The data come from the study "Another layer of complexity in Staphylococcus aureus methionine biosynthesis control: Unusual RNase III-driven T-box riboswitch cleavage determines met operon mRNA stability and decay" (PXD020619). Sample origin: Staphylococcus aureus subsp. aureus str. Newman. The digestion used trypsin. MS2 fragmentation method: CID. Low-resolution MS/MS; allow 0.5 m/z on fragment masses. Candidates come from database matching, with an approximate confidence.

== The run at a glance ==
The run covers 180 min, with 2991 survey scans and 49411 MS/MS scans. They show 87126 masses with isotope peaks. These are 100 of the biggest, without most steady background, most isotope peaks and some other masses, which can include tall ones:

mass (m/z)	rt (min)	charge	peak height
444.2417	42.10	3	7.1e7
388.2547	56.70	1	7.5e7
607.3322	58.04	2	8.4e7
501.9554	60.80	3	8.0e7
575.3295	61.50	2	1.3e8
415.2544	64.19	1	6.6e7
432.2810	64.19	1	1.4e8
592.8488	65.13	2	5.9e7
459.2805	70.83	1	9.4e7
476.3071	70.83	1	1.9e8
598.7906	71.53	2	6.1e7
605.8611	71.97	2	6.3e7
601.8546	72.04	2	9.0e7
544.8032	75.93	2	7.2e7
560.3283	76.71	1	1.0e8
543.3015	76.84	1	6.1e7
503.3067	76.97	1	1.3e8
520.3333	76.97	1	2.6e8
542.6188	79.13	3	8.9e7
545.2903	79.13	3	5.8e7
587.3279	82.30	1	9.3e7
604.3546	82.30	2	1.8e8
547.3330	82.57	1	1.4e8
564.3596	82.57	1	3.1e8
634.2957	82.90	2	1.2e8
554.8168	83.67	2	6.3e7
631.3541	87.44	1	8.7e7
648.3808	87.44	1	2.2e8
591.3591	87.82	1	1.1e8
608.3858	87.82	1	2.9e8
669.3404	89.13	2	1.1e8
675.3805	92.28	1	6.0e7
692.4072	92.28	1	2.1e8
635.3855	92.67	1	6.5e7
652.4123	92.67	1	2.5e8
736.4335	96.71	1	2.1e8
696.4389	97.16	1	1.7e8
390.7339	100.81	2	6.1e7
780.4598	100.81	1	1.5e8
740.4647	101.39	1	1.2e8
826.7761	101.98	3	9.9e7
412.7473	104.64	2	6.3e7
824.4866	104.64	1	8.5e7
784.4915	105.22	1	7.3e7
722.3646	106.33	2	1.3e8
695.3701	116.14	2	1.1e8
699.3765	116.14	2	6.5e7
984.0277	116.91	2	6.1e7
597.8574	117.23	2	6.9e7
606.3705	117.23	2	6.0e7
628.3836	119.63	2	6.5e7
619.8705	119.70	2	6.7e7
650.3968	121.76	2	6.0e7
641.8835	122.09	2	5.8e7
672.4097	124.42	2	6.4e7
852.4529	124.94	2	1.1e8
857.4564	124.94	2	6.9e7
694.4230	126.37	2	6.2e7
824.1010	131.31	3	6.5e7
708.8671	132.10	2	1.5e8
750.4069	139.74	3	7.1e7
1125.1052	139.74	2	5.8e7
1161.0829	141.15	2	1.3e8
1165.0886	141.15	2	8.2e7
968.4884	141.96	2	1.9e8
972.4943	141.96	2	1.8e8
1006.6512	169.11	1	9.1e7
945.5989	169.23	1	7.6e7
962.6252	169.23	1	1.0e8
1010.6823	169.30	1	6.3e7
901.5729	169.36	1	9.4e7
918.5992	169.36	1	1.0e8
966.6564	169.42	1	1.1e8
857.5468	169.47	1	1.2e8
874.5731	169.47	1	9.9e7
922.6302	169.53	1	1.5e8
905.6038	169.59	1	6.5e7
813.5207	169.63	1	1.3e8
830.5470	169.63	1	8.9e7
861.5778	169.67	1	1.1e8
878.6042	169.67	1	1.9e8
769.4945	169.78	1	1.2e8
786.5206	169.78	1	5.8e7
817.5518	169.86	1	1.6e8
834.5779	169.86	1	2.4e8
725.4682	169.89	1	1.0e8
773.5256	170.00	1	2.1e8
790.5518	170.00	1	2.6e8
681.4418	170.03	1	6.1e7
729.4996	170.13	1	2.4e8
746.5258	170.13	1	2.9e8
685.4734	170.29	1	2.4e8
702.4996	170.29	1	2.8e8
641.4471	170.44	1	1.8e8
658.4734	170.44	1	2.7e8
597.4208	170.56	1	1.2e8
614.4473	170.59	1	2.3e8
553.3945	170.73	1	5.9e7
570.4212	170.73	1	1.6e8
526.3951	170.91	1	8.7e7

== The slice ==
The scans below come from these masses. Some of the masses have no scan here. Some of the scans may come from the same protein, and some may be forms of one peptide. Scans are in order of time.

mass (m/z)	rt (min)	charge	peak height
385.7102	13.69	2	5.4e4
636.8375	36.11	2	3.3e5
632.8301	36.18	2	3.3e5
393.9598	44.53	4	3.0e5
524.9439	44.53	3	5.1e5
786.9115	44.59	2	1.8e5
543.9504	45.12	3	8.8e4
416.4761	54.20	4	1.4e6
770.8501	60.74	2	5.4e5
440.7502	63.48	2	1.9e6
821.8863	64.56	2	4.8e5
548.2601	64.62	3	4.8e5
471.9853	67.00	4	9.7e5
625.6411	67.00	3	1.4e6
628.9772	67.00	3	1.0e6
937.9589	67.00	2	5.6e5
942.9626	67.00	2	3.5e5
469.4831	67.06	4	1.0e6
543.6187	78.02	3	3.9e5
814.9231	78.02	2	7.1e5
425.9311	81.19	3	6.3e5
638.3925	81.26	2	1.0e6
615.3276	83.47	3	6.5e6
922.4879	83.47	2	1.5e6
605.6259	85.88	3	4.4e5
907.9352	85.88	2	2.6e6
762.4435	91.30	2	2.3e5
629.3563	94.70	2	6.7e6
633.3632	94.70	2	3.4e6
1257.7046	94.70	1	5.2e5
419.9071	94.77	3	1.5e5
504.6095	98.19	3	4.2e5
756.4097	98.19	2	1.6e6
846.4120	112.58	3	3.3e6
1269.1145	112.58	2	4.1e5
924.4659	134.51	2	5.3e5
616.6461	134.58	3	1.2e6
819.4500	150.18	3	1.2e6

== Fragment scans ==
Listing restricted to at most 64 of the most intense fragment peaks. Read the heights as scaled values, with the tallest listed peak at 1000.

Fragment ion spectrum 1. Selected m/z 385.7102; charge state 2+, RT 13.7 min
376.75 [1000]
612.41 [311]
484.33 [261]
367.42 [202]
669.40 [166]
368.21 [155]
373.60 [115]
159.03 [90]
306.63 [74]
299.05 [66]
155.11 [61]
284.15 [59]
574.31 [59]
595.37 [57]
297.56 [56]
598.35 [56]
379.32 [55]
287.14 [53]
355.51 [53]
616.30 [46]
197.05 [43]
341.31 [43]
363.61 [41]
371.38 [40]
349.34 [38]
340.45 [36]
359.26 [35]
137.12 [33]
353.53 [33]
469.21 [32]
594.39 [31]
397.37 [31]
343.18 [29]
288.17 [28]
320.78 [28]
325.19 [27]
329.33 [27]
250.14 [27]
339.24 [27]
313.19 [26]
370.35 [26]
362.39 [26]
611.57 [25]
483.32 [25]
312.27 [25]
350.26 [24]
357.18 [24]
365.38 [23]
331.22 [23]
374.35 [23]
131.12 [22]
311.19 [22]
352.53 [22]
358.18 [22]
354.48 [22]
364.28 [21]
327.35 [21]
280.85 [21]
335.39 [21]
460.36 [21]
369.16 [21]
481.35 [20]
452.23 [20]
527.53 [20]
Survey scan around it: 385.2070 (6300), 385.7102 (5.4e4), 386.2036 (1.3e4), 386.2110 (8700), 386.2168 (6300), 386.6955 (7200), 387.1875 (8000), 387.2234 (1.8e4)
Fragment assignments: 155.11 y1, 284.15 y2, 484.33 y4, 612.41 y5, 669.40 y6, 159.03 b2, 287.14 b3, 616.30 b6, 137.12 y1-H2O, 594.39 y5-H2O, 595.37 y5-NH3, 357.18 b4-NH3, 469.21 b5-H2O, 598.35 b6-H2O, 131.12 a2, 376.75 precursor-H2O^2+
Interpretation: TGQSIEK(+8)
Confidence in the match: 99%

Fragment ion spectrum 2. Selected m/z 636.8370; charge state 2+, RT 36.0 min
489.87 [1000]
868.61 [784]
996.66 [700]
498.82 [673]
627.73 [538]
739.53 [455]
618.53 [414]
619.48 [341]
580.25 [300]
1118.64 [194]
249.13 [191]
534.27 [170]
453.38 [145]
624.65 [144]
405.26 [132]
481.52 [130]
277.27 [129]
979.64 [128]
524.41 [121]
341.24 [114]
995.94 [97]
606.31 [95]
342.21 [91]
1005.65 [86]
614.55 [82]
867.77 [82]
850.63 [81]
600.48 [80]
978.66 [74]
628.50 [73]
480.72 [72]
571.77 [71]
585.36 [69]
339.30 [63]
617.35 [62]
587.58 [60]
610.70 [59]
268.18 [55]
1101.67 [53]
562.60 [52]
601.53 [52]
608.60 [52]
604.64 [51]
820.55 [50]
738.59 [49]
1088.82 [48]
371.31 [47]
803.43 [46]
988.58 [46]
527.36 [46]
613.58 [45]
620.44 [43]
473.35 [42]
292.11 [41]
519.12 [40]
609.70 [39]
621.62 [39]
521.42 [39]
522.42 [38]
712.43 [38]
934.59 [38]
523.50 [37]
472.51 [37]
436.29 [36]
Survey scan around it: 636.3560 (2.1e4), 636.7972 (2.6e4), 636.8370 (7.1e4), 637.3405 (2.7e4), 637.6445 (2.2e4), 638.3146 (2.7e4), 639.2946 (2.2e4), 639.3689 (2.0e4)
Fragment assignments: 268.18 y2, 339.30 y3, 453.38 y4, 524.41 y5, 739.53 y7, 868.61 y8, 996.66 y9, 498.82 y9^2+, 580.25 y10^2+, 277.27 b2, 405.26 b3, 534.27 b4, 820.55 b7, 934.59 b8, 1005.65 b9, 1118.64 b10, 436.29 y4-NH3, 850.63 y8-H2O, 978.66 y9-H2O, 979.64 y9-NH3, 489.87 y9-H2O^2+, 617.35 b5-H2O, 803.43 b7-NH3, 988.58 b9-NH3, 1101.67 b10-NH3, 249.13 a2, 627.73 precursor-H2O^2+
Interpretation: LYQETNANAIK(+8)
Confidence in the match: 99%

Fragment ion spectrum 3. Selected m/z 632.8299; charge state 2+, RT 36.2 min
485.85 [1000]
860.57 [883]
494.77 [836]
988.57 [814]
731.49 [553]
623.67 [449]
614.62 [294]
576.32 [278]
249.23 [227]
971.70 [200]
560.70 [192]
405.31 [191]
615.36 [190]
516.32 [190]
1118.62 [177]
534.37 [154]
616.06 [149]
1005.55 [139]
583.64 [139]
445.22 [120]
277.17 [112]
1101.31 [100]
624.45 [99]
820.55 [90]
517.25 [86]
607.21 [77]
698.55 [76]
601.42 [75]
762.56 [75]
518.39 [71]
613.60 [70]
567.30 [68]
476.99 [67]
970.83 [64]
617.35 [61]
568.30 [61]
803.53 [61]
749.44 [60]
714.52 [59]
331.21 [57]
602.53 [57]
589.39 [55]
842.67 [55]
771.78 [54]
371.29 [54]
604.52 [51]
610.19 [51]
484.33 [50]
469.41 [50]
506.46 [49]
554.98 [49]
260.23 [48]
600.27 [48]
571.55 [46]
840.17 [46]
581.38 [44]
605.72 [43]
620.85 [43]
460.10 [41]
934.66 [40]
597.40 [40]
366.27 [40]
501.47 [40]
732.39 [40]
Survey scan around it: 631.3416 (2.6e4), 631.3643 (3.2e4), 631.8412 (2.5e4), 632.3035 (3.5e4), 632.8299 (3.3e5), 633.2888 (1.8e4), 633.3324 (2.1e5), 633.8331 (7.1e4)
Relative to scan 2, the neutral mass is about 8.01 Da lighter. Shared peaks include that scan's b2, b3, b4, b7, b9 and b10. Moved by the same mass: that scan's y2 to 260.23, y3 to 331.21, y4 to 445.22, y7 to 731.49, y8 to 860.57.
Fragment assignments: 260.23 y2, 331.21 y3, 445.22 y4, 731.49 y7, 366.27 y7^2+, 860.57 y8, 988.57 y9, 494.77 y9^2+, 576.32 y10^2+, 277.17 b2, 405.31 b3, 534.37 b4, 749.44 b6, 820.55 b7, 1005.55 b9, 1118.62 b10, 714.52 y7-NH3, 485.85 y9-H2O^2+, 617.35 b5-H2O, 803.53 b7-NH3, 249.23 a2, 516.32 b4-H2O or y5, 623.67 precursor-H2O^2+
Interpretation: LYQETNANAIK
Confidence in the match: 99%

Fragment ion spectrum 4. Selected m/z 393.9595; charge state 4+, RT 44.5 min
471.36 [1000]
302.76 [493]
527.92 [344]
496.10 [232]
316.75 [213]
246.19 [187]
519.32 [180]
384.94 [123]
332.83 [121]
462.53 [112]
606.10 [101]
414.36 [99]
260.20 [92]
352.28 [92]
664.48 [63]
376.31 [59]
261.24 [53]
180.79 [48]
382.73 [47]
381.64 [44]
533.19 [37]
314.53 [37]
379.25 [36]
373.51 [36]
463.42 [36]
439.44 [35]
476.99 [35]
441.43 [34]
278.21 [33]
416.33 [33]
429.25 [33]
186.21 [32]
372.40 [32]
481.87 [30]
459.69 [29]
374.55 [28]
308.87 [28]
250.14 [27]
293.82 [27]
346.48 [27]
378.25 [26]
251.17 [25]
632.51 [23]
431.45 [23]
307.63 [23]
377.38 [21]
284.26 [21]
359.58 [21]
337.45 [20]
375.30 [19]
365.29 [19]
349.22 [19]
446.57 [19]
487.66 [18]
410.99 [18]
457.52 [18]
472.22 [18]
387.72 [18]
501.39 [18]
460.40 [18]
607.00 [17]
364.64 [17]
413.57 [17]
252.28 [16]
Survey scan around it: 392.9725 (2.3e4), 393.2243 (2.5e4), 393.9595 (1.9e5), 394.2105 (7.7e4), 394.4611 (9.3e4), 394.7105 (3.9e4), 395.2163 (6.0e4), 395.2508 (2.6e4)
Fragment assignments: 246.19 y2, 332.83 y6^2+, 414.36 y7^2+, 471.36 y8^2+, 527.92 y9^2+, 352.28 y9^3+, 186.21 b2, 519.32 b5, 260.20 b5^2+, 632.51 b6, 316.75 b6^2+, 462.53 y8-H2O^2+
Interpretation: GKEGFINYPHSPVK
Confidence in the match: 99%

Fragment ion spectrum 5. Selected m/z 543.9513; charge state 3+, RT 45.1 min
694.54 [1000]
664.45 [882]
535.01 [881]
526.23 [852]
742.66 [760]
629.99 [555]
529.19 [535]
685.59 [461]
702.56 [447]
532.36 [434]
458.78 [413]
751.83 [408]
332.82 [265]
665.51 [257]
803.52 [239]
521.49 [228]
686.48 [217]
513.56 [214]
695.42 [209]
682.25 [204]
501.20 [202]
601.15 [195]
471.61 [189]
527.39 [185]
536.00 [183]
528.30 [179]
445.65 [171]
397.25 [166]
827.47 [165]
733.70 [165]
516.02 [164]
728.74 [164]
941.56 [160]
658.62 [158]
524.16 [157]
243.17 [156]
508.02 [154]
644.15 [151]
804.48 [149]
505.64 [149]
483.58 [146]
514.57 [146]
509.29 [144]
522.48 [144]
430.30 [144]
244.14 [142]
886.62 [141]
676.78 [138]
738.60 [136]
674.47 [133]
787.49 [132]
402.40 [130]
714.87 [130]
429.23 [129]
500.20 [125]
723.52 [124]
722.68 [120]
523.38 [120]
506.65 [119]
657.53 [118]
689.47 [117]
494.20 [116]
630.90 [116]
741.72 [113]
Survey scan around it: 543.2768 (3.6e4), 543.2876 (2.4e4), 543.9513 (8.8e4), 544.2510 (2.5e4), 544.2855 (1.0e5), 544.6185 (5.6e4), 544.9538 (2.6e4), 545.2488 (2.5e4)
Fragment assignments: 430.30 y4, 664.45 y6, 827.47 y7, 941.56 y8, 629.99 y11^2+, 694.54 y12^2+, 243.17 b2, 429.23 b4, 689.47 b6, 803.52 b7, 402.40 b7^2+, 532.36 b9^2+, 742.66 b13^2+, 601.15 b10^2+ or y10^2+, 665.51 y6 13C, 804.48 b7 13C
Interpretation: (cam)-GKEGFINYPHSPVK
Confidence in the match: 70%
Lower-ranked matches: another sequence or form, 30%

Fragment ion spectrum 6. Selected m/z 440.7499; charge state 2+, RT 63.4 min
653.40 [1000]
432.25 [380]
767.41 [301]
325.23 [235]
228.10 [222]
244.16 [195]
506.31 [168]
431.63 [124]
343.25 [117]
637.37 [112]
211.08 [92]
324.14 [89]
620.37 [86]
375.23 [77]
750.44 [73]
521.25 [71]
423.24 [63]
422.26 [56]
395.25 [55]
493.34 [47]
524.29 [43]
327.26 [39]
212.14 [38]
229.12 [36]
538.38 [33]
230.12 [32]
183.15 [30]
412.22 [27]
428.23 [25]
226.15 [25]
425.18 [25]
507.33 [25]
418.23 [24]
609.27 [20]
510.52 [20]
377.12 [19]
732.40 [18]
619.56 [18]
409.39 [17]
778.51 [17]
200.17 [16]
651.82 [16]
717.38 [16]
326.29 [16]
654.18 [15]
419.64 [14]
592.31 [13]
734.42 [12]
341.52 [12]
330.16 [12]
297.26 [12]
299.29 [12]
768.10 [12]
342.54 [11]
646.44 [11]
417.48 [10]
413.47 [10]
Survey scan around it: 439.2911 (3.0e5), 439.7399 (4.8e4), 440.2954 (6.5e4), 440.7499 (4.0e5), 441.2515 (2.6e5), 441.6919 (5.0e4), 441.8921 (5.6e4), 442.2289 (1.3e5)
Fragment assignments: 244.16 y2, 343.25 y3, 506.31 y4, 653.40 y5, 327.26 y5^2+, 767.41 y6, 228.10 b2, 375.23 b3, 538.38 b4, 637.37 b5, 226.15 y2-H2O, 325.23 y3-H2O, 750.44 y6-NH3, 211.08 b2-NH3, 521.25 b4-NH3, 620.37 b5-NH3, 431.63 precursor-H2O^2+, 507.33 y4 13C
Interpretation: INFYVPK
Confidence in the match: 99%

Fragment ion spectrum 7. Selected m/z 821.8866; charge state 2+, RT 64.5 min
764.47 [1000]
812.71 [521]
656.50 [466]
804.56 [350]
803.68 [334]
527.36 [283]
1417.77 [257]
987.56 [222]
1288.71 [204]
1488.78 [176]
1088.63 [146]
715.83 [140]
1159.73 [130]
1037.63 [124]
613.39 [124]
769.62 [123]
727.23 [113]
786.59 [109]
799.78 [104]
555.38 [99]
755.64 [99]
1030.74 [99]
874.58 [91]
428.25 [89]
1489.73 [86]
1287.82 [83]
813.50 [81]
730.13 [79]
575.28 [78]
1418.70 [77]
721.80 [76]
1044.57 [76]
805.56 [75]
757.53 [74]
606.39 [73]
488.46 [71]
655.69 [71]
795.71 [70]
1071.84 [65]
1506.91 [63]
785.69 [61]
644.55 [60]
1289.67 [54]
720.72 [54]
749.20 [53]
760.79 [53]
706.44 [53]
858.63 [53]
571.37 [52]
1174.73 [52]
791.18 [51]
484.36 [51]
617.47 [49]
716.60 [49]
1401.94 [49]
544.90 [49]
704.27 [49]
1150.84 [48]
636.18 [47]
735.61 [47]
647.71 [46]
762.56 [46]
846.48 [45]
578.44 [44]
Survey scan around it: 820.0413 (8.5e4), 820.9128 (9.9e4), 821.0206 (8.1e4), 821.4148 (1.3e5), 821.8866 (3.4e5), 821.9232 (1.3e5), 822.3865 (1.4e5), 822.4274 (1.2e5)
Fragment assignments: 484.36 y4, 555.38 y5, 656.50 y6, 769.62 y7, 1030.74 y9, 764.47 y13^2+, 613.39 b5, 874.58 b7, 987.56 b8, 1088.63 b9, 1159.73 b10, 1288.71 b11, 1417.77 b12, 1488.78 b13, 755.64 y13-H2O^2+, 846.48 a7, 812.71 precursor-H2O^2+, 1289.67 b11 13C, 1418.70 b12 13C, 1489.73 b13 13C
Interpretation: DTDR(+10)DNFLTAEEAK(+8)
Confidence in the match: 99%

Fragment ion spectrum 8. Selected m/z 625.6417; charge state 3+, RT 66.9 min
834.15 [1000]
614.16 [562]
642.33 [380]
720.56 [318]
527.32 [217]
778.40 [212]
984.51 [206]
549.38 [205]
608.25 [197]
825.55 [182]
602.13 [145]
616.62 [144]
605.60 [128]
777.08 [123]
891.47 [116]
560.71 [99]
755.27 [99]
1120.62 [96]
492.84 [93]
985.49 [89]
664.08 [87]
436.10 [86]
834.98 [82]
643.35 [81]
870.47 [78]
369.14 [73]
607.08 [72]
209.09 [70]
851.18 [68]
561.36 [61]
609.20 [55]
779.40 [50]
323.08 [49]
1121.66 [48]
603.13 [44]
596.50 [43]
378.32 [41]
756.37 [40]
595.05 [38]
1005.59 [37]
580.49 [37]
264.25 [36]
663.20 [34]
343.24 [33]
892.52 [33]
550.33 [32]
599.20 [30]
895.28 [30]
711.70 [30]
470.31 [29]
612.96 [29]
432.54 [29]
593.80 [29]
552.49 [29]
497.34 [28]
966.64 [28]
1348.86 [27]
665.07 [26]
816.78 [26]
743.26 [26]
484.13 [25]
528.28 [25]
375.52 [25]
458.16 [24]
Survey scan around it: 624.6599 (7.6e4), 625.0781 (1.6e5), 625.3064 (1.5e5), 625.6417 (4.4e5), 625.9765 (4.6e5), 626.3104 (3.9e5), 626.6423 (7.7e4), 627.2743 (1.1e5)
Fragment assignments: 470.31 y4, 527.32 y5, 264.25 y5^2+, 642.33 y6, 755.27 y7, 378.32 y7^2+, 870.47 y8, 984.51 y9, 492.84 y9^2+, 664.08 y12^2+, 720.56 y13^2+, 777.08 y14^2+, 834.15 y15^2+, 602.13 y16^3+, 209.09 b2, 549.38 b5, 778.40 b7, 891.47 b8, 1005.59 b9, 1120.62 b10, 560.71 b10^2+, 851.18 b16^2+, 608.25 b11-H2O^2+, 436.10 y8^2+ or b4, 528.28 y5 13C, 550.33 b5 13C, 643.35 y6 13C, 756.37 y7 13C, 779.40 b7 13C, 892.52 b8 13C, 985.49 y9 13C, 1121.66 b10 13C
Interpretation: AHNIINDINDIDGTGHR
Confidence in the match: 99%

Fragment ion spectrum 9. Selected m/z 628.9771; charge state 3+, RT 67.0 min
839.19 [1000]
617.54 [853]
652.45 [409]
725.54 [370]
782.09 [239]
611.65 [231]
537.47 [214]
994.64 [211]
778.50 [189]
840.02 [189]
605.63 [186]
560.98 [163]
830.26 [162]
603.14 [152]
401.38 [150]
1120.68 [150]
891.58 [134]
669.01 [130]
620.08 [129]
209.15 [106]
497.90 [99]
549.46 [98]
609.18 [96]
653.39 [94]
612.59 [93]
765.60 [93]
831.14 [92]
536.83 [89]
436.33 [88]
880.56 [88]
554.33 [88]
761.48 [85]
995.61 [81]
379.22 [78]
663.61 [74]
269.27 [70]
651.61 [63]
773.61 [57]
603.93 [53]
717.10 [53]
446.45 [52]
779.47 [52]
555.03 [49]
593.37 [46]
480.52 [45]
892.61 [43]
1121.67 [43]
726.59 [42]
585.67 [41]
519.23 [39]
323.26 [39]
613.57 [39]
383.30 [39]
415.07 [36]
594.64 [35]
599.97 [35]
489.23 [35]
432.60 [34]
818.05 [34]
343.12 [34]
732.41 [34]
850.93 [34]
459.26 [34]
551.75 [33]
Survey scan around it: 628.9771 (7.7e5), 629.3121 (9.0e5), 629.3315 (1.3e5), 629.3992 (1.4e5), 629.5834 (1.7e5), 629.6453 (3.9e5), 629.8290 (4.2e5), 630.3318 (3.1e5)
Relative to scan 8, the neutral mass is about 10.01 Da heavier. The peaks in common include scan 8's b2, b5, b7, b8, b10 and b10^2+. Shifted by that mass, divided by the ion's charge: scan 8's y4 to 480.52, y5 to 537.47, y5^2+ to 269.27, y6 to 652.45, y7 to 765.60.
Fragment assignments: 379.22 y3, 480.52 y4, 537.47 y5, 269.27 y5^2+, 652.45 y6, 765.60 y7, 383.30 y7^2+, 880.56 y8, 994.64 y9, 497.90 y9^2+, 554.33 y10^2+, 669.01 y12^2+, 725.54 y13^2+, 782.09 y14^2+, 839.19 y15^2+, 605.63 y16^3+, 209.15 b2, 323.26 b3, 436.33 b4, 549.46 b5, 663.61 b6, 778.50 b7, 891.58 b8, 1120.68 b10, 560.98 b10^2+, 617.54 b11^2+, 603.14 y11-H2O^2+, 830.26 y15-H2O^2+, 761.48 b7-NH3, 653.39 y6 13C, 779.47 b7 13C, 892.61 b8 13C, 995.61 y9 13C, 1121.67 b10 13C
Interpretation: AHNIINDINDIDGTGHR(+10)
Confidence in the match: 99%

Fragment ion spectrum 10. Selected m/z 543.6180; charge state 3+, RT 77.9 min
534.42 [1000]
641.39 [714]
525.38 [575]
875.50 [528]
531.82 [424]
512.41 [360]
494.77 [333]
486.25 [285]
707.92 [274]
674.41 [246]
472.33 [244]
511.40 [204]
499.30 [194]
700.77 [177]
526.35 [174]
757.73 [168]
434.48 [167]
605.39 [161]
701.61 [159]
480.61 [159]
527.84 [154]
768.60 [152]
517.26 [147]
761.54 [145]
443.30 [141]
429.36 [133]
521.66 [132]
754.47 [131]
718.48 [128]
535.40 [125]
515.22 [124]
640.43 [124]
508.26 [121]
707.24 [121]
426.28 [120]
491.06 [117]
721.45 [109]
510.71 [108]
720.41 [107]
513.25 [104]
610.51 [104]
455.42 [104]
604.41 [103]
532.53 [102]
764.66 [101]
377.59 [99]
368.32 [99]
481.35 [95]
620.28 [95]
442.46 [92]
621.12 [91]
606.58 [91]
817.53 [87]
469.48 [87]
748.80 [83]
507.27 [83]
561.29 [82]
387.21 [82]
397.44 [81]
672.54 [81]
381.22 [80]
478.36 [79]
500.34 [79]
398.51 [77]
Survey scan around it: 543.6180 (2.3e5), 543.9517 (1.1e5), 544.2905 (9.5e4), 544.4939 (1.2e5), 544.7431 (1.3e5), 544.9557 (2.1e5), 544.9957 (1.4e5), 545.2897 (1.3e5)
Fragment assignments: 512.41 y4, 641.39 y5, 754.47 y6, 478.36 y8^2+, 561.29 b4, 674.41 b5, 761.54 b6, 875.50 b7, 494.77 b8^2+, 513.25 y4 13C
Interpretation: HIFYLSNIENNVR(+10)
Confidence in the match: 99%

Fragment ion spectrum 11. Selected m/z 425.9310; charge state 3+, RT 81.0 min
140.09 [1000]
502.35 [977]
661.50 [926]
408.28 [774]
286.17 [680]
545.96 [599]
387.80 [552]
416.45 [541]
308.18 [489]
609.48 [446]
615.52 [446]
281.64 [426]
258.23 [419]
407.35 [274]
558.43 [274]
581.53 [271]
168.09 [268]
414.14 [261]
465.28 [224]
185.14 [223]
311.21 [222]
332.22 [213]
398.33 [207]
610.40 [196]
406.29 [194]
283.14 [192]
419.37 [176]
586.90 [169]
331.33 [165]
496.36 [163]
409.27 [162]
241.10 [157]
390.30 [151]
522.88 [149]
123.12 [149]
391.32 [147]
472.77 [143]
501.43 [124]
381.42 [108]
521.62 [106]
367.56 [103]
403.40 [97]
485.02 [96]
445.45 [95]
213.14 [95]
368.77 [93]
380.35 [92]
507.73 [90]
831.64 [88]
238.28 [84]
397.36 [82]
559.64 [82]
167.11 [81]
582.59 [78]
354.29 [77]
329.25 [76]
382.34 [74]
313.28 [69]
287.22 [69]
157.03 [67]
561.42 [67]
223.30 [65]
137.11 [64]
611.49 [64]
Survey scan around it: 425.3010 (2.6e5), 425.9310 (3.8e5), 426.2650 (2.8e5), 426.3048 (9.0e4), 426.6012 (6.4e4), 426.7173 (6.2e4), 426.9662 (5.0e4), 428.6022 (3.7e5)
Fragment assignments: 332.22 y4, 445.45 y5, 502.35 y6, 615.52 y7, 308.18 y7^2+, 406.29 y9^2+, 465.28 b4, 281.64 b5^2+, 661.50 b6, 331.33 b6^2+, 387.80 b7^2+, 831.64 b8, 416.45 b8^2+, 472.77 b9^2+, 501.43 b10^2+, 258.23 y3-NH3, 407.35 b8-H2O^2+
Interpretation: HLTIPVIGIGAGK
Confidence in the match: 99%

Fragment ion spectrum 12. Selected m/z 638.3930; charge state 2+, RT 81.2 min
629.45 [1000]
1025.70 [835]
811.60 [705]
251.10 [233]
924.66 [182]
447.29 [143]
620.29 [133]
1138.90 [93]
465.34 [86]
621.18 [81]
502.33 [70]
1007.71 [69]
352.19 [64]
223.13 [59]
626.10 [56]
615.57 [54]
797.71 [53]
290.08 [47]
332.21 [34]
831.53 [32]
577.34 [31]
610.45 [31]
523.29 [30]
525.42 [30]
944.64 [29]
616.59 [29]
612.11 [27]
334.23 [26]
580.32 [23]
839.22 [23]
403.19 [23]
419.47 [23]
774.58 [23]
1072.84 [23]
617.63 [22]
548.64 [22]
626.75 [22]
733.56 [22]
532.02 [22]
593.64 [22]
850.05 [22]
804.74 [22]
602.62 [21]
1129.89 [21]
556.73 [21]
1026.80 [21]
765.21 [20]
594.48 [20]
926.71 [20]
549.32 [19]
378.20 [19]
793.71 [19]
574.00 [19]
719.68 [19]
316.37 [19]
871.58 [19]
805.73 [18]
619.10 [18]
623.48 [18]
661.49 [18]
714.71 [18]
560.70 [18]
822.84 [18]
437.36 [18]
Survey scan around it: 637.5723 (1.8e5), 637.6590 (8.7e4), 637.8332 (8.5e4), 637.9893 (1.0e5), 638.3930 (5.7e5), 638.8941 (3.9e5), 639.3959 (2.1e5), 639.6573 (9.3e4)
The same neutral mass as scan 11, at another charge and at about the same time. The peaks in common include that scan's b4, b6, b8, y4, y6 and y7.
Fragment assignments: 332.21 y4, 502.33 y6, 615.57 y7, 811.60 y9, 924.66 y10, 1025.70 y11, 1138.90 y12, 251.10 b2, 352.19 b3, 465.34 b4, 661.49 b6, 774.58 b7, 831.53 b8, 944.64 b9, 1072.84 b11, 1007.71 y11-H2O, 334.23 b3-H2O, 447.29 b4-H2O, 223.13 a2, 629.45 precursor-H2O^2+, 616.59 y7 13C, 1026.80 y11 13C
Interpretation: HLTIPVIGIGAGK
Confidence in the match: 99%

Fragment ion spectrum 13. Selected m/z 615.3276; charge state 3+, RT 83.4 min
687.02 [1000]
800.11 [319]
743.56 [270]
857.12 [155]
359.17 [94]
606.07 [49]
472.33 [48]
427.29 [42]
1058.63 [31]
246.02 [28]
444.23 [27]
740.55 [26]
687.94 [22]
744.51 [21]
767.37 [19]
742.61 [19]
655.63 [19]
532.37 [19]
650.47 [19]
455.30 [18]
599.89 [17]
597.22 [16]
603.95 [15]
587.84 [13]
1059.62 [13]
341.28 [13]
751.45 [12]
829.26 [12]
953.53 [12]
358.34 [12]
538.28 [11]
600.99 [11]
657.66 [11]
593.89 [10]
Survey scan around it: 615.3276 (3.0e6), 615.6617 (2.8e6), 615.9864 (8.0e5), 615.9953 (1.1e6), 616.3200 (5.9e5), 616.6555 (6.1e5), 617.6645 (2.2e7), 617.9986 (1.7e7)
Fragment assignments: 687.02 y12^2+, 743.56 y13^2+, 800.11 y14^2+, 857.12 y15^2+, 246.02 b2, 359.17 b3, 472.33 b4, 1058.63 y9-NH3, 444.23 a4, 1059.62 y9-NH3 13C
Interpretation: MNLIPTVIETTNRGER
Confidence in the match: 90%

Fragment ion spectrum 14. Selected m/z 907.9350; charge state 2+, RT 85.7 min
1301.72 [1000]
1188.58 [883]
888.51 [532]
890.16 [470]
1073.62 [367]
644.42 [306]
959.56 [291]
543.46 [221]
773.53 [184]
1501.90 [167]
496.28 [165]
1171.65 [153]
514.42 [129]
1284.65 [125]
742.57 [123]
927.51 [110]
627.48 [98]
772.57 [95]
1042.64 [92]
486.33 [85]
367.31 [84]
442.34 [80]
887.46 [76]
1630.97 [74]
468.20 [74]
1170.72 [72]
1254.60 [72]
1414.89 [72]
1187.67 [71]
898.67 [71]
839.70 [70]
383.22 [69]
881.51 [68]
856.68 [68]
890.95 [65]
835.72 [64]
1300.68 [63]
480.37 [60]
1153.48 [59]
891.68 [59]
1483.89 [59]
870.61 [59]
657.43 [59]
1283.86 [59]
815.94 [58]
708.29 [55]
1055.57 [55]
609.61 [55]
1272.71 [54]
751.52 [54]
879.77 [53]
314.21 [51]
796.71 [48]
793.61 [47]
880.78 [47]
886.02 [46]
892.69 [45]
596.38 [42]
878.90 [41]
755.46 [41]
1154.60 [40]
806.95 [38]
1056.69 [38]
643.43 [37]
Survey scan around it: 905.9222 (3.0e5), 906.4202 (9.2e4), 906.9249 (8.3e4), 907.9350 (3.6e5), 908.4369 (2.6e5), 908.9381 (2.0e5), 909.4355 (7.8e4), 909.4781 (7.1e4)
Fragment assignments: 442.34 y3, 543.46 y4, 644.42 y5, 773.53 y6, 888.51 y7, 959.56 y8, 480.37 y8^2+, 1073.62 y9, 1188.58 y10, 1301.72 y11, 1414.89 y12, 751.52 y13^2+, 514.42 b5, 627.48 b6, 742.57 b7, 856.68 b8, 927.51 b9, 1042.64 b10, 1171.65 b11, 1272.71 b12, 755.46 y6-H2O, 1055.57 y9-H2O, 1170.72 y10-H2O, 1284.65 y11-NH3, 383.22 b4-H2O, 496.28 b5-H2O, 609.61 b6-H2O, 486.33 a5, 1501.90 y13 or b14, 1056.69 y9-H2O 13C
Interpretation: ALESIIDNADETTQER(+10)
Confidence in the match: 99%

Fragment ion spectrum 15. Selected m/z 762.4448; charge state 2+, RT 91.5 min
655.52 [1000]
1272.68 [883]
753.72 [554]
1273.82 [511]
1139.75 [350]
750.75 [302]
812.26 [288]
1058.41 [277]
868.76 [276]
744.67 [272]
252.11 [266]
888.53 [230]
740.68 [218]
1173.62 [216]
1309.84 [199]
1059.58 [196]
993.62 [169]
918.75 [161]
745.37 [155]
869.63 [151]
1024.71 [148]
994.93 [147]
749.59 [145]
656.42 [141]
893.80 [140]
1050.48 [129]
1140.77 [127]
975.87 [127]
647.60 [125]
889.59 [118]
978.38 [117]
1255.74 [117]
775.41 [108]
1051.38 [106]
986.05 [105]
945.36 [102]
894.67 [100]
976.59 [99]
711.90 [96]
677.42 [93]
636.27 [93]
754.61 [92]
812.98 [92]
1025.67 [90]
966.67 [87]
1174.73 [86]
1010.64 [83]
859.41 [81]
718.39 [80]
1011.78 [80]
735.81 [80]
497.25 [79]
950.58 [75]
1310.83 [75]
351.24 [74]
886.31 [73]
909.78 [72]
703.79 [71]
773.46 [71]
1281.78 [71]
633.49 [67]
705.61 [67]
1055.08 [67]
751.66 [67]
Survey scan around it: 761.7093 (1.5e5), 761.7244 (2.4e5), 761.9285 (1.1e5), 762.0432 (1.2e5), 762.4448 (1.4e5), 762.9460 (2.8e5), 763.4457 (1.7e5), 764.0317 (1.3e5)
Fragment assignments: 252.11 y2, 351.24 y3, 775.41 y6, 888.53 y7, 1024.71 y8, 1139.75 y9, 1309.84 y11, 655.52 y11^2+, 711.90 y12^2+, 636.27 b6, 749.59 b7, 1010.64 b9, 1173.62 b10, 1272.68 b11, 497.25 y4-NH3, 993.62 b9-NH3, 1255.74 b11-NH3, 753.72 precursor-H2O^2+, 889.59 y7 13C, 1025.67 y8 13C, 1140.77 y9 13C, 1174.73 b10 13C, 1273.82 b11 13C, 1310.83 y11 13C
Interpretation: TIGIDK(+8)INFYVPK(+8)
Confidence in the match: 50%
Lower-ranked matches: TLGIDK(+8)INFYVPK(+8), 50%
The I/L forms fit the peaks equally well.

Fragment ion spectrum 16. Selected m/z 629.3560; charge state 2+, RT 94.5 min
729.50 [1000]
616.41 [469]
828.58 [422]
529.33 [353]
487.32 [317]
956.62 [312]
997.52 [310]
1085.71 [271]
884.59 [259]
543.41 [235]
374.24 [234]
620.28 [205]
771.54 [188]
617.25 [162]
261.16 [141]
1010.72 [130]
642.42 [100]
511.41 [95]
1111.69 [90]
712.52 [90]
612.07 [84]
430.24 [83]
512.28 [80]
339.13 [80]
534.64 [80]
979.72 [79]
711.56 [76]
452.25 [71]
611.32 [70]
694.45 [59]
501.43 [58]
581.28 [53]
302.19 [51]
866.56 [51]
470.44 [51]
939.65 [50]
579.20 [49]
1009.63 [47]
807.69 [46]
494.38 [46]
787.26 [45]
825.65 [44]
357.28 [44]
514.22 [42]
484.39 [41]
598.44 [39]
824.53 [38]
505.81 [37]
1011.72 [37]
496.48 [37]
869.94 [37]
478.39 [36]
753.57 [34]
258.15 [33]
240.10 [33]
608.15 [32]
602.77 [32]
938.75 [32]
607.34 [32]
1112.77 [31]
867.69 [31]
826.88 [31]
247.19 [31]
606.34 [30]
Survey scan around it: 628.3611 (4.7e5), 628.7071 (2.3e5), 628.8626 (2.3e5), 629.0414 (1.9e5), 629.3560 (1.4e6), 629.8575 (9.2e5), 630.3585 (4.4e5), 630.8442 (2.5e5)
Fragment assignments: 261.16 y2, 374.24 y3, 487.32 y4, 616.41 y5, 729.50 y6, 828.58 y7, 956.62 y8, 1085.71 y9, 543.41 y9^2+, 302.19 b3, 430.24 b4, 529.33 b5, 642.42 b6, 771.54 b7, 884.59 b8, 997.52 b9, 1111.69 b10, 357.28 y3-NH3, 598.44 y5-H2O, 711.56 y6-H2O, 712.52 y6-NH3, 939.65 y8-NH3, 511.41 b5-H2O, 866.56 b8-H2O, 620.28 precursor-H2O^2+, 617.25 y5 13C, 867.69 b8-H2O 13C, 1112.77 b10 13C
Interpretation: TAEQVLEILNK
Confidence in the match: 99%

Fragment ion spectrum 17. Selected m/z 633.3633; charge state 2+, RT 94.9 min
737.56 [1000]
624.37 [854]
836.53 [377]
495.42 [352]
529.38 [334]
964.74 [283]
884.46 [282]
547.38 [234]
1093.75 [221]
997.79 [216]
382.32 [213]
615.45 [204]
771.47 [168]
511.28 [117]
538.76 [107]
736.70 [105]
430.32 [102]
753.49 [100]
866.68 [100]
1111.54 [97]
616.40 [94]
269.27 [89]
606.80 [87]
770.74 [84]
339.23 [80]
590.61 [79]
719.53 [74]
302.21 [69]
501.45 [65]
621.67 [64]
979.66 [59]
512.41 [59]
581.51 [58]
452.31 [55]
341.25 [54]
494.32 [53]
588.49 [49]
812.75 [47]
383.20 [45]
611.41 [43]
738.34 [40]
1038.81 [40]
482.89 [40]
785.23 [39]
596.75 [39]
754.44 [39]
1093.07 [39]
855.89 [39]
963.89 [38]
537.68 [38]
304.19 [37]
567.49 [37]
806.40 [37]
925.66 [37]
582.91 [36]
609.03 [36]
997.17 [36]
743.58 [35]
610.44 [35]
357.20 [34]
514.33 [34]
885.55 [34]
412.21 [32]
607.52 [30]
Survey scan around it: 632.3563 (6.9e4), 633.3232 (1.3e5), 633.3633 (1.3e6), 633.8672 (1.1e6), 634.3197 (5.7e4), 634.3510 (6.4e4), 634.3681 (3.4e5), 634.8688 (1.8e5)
Relative to scan 16, this peptide measures about 8.01 Da heavier. The peaks in common include scan 16's b3, b4, b5, b7, b8, b9 and b10. Moved by the same mass: scan 16's y2 to 269.27, y3 to 382.32, y4 to 495.42, y6 to 737.56, y7 to 836.53.
Fragment assignments: 269.27 y2, 382.32 y3, 495.42 y4, 737.56 y6, 836.53 y7, 964.74 y8, 482.89 y8^2+, 1093.75 y9, 547.38 y9^2+, 582.91 y10^2+, 302.21 b3, 430.32 b4, 529.38 b5, 771.47 b7, 884.46 b8, 997.79 b9, 1111.54 b10, 607.52 y5-NH3, 719.53 y6-H2O, 412.21 b4-H2O, 511.28 b5-H2O, 753.49 b7-H2O, 979.66 b9-H2O, 383.20 y3 13C, 885.55 b8 13C
Interpretation: TAEQVLEILNK(+8)
Confidence in the match: 99%

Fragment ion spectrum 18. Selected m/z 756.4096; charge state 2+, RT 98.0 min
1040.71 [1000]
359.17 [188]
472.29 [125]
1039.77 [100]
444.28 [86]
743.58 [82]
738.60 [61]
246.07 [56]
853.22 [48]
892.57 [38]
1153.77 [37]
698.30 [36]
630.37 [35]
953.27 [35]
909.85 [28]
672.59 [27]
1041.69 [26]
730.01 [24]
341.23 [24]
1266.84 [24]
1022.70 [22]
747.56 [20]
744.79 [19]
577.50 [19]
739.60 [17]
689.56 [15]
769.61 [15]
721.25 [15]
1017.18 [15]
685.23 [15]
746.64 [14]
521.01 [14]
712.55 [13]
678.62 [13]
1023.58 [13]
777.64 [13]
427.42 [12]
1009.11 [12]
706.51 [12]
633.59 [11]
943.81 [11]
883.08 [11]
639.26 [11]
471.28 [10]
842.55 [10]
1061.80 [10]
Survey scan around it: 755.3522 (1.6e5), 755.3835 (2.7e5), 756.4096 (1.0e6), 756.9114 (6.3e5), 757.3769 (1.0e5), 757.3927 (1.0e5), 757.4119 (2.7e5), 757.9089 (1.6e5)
Compared with scan 13, the neutral mass is about 332.16 Da lighter. The peaks in common include that scan's b2, b3 and b4.
Fragment assignments: 630.37 y5, 743.58 y6, 1040.71 y9, 1153.77 y10, 1266.84 y11, 246.07 b2, 359.17 b3, 472.29 b4, 1022.70 y9-H2O, 341.23 b3-H2O, 444.28 a4, 747.56 precursor-H2O^2+, 1041.69 y9 13C
Interpretation: MNLIPTVIETTNR(+10)
Confidence in the match: 99%

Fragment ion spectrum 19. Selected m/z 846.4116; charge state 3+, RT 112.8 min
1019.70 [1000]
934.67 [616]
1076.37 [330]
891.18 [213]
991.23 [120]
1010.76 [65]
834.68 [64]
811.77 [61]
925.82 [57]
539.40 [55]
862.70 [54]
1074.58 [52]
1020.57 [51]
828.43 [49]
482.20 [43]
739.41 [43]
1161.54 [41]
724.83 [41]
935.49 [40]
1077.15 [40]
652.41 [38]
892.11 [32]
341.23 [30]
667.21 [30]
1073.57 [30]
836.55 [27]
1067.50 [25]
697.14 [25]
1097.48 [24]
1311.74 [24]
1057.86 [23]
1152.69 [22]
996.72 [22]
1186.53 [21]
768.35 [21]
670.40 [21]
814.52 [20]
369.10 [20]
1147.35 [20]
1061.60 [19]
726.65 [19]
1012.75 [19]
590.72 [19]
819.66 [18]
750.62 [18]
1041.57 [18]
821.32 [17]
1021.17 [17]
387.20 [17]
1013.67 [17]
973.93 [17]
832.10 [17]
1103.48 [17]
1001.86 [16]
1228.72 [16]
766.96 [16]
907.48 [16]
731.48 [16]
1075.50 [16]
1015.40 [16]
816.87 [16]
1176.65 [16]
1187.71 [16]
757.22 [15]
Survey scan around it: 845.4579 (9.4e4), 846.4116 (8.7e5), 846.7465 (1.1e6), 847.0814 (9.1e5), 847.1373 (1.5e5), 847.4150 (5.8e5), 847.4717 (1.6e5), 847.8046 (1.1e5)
Fragment assignments: 836.55 y8, 724.83 y13^2+, 768.35 y14^2+, 862.70 y16^2+, 891.18 y17^2+, 934.67 y18^2+, 991.23 y19^2+, 1019.70 y20^2+, 1076.37 y21^2+, 670.40 b7, 814.52 b9, 482.20 b5-H2O, 539.40 b6-H2O, 652.41 b7-H2O, 739.41 b8-H2O, 1186.53 b13-H2O, 1187.71 b13-H2O 13C
Interpretation: ESGLLGLSGTSSDLRDLSEEAESGK
Confidence in the match: 99%

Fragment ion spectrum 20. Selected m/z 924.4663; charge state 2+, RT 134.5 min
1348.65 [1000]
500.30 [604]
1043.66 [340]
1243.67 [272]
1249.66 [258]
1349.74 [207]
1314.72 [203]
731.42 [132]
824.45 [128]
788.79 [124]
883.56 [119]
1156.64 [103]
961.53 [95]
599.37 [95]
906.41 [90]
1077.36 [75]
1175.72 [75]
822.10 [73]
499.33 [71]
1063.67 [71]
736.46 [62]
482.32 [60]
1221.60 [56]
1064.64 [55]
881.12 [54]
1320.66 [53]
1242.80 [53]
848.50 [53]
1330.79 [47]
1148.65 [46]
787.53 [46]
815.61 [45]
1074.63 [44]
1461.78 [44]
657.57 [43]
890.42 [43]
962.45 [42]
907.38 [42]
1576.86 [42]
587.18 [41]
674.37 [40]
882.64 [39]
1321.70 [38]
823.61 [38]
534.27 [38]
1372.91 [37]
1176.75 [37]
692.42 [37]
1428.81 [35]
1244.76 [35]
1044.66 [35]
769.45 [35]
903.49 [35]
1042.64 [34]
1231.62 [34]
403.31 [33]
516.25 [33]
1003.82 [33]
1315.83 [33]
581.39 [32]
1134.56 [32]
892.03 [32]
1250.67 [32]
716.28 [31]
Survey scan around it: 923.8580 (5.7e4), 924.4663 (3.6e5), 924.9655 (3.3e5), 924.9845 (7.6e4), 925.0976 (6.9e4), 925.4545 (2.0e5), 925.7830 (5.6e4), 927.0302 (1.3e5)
Fragment assignments: 403.31 y3, 500.30 y4, 599.37 y5, 736.46 y6, 883.56 y7, 1043.66 y8, 1156.64 y9, 1243.67 y10, 1314.72 y11, 1461.78 y12, 731.42 y12^2+, 1576.86 y13, 788.79 y13^2+, 824.45 y14^2+, 881.12 y15^2+, 534.27 b5, 692.42 b7, 1249.66 b11, 1348.65 b12, 482.32 y4-H2O, 581.39 y5-H2O, 516.25 b5-H2O, 674.37 b7-H2O, 787.53 b8-H2O, 1231.62 b11-H2O, 1330.79 b12-H2O, 1221.60 a11, 1320.66 a12, 1044.66 y8 13C, 1244.76 y10 13C, 1250.67 b11 13C, 1315.83 y11 13C, 1349.74 b12 13C
Interpretation: SLADFASLC(cam)FHVPFTK(+8)
Confidence in the match: 99%

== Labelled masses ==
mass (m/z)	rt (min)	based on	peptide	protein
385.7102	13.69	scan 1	TGQSIEK(+8)	clpP
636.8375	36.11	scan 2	LYQETNANAIK(+8)	panB
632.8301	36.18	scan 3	LYQETNANAIK	panB
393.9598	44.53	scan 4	GKEGFINYPHSPVK	ackA
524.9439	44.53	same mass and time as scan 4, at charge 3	GKEGFINYPHSPVK	ackA
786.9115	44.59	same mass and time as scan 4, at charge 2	GKEGFINYPHSPVK	ackA
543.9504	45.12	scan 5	(cam)-GKEGFINYPHSPVK (uncertain)	ackA, if the peptide is right
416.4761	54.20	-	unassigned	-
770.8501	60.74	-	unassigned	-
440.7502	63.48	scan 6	INFYVPK	mvaS
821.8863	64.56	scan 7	DTDR(+10)DNFLTAEEAK(+8)	clpP
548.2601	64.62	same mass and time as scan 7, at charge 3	DTDR(+10)DNFLTAEEAK(+8)	clpP
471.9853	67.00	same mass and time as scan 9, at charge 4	AHNIINDINDIDGTGHR(+10)	ackA
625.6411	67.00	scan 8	AHNIINDINDIDGTGHR	ackA
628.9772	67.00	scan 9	AHNIINDINDIDGTGHR(+10)	ackA
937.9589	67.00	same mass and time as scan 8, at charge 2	AHNIINDINDIDGTGHR	ackA
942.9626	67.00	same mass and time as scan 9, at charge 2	AHNIINDINDIDGTGHR(+10)	ackA
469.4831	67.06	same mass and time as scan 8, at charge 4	AHNIINDINDIDGTGHR	ackA
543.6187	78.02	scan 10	HIFYLSNIENNVR(+10)	mvaS
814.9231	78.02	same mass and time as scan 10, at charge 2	HIFYLSNIENNVR(+10)	mvaS
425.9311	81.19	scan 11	HLTIPVIGIGAGK	panB
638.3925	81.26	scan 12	HLTIPVIGIGAGK	panB
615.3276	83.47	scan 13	MNLIPTVIETTNRGER	clpP
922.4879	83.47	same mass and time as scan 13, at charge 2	MNLIPTVIETTNRGER	clpP
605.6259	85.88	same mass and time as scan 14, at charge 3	ALESIIDNADETTQER(+10)	mvaS
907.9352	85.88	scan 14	ALESIIDNADETTQER(+10)	mvaS
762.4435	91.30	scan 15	TIGIDK(+8)INFYVPK(+8) (I or L uncertain)	mvaS
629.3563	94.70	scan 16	TAEQVLEILNK	ackA
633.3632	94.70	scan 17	TAEQVLEILNK(+8)	ackA
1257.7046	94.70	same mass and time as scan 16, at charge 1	TAEQVLEILNK	ackA
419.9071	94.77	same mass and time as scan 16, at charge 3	TAEQVLEILNK	ackA
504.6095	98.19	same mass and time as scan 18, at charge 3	MNLIPTVIETTNR(+10)	clpP
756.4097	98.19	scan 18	MNLIPTVIETTNR(+10)	clpP
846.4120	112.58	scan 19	ESGLLGLSGTSSDLRDLSEEAESGK	ackA
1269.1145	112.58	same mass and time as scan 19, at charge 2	ESGLLGLSGTSSDLRDLSEEAESGK	ackA
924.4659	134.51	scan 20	SLADFASLC(cam)FHVPFTK(+8)	mvaS
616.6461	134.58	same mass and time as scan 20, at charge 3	SLADFASLC(cam)FHVPFTK(+8)	mvaS
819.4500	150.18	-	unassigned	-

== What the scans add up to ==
- Scans 1, 7, 13 and 18: 4 peptides of ATP-dependent Clp protease proteolytic subunit (clpP, A6QF76). These scans cover residues 1-16, 158-164 and 168-181 of its 195 residues.
- Scans 2, 3, 11 and 12: 2 peptides of 3-methyl-2-oxobutanoate hydroxymethyltransferase (panB, A6QK86). These scans cover residues 102-112 and 192-204 of its 272 residues.
- Scans 4, 8, 9, 16, 17 and 19: 4 peptides of Acetate kinase (ackA, A6QHP5). These scans cover residues 74-90, 259-294 and 364-377 of its 400 residues. Scan 5 may belong here too.
- Scans 6, 10, 14, 15 and 20: 5 peptides of 3-hydroxy-3-methylglutaryl coenzyme A synthase (mvaS, A0A0H3KAI2). These scans cover residues 2-14, 223-238, 243-258 and 370-382 of its 388 residues.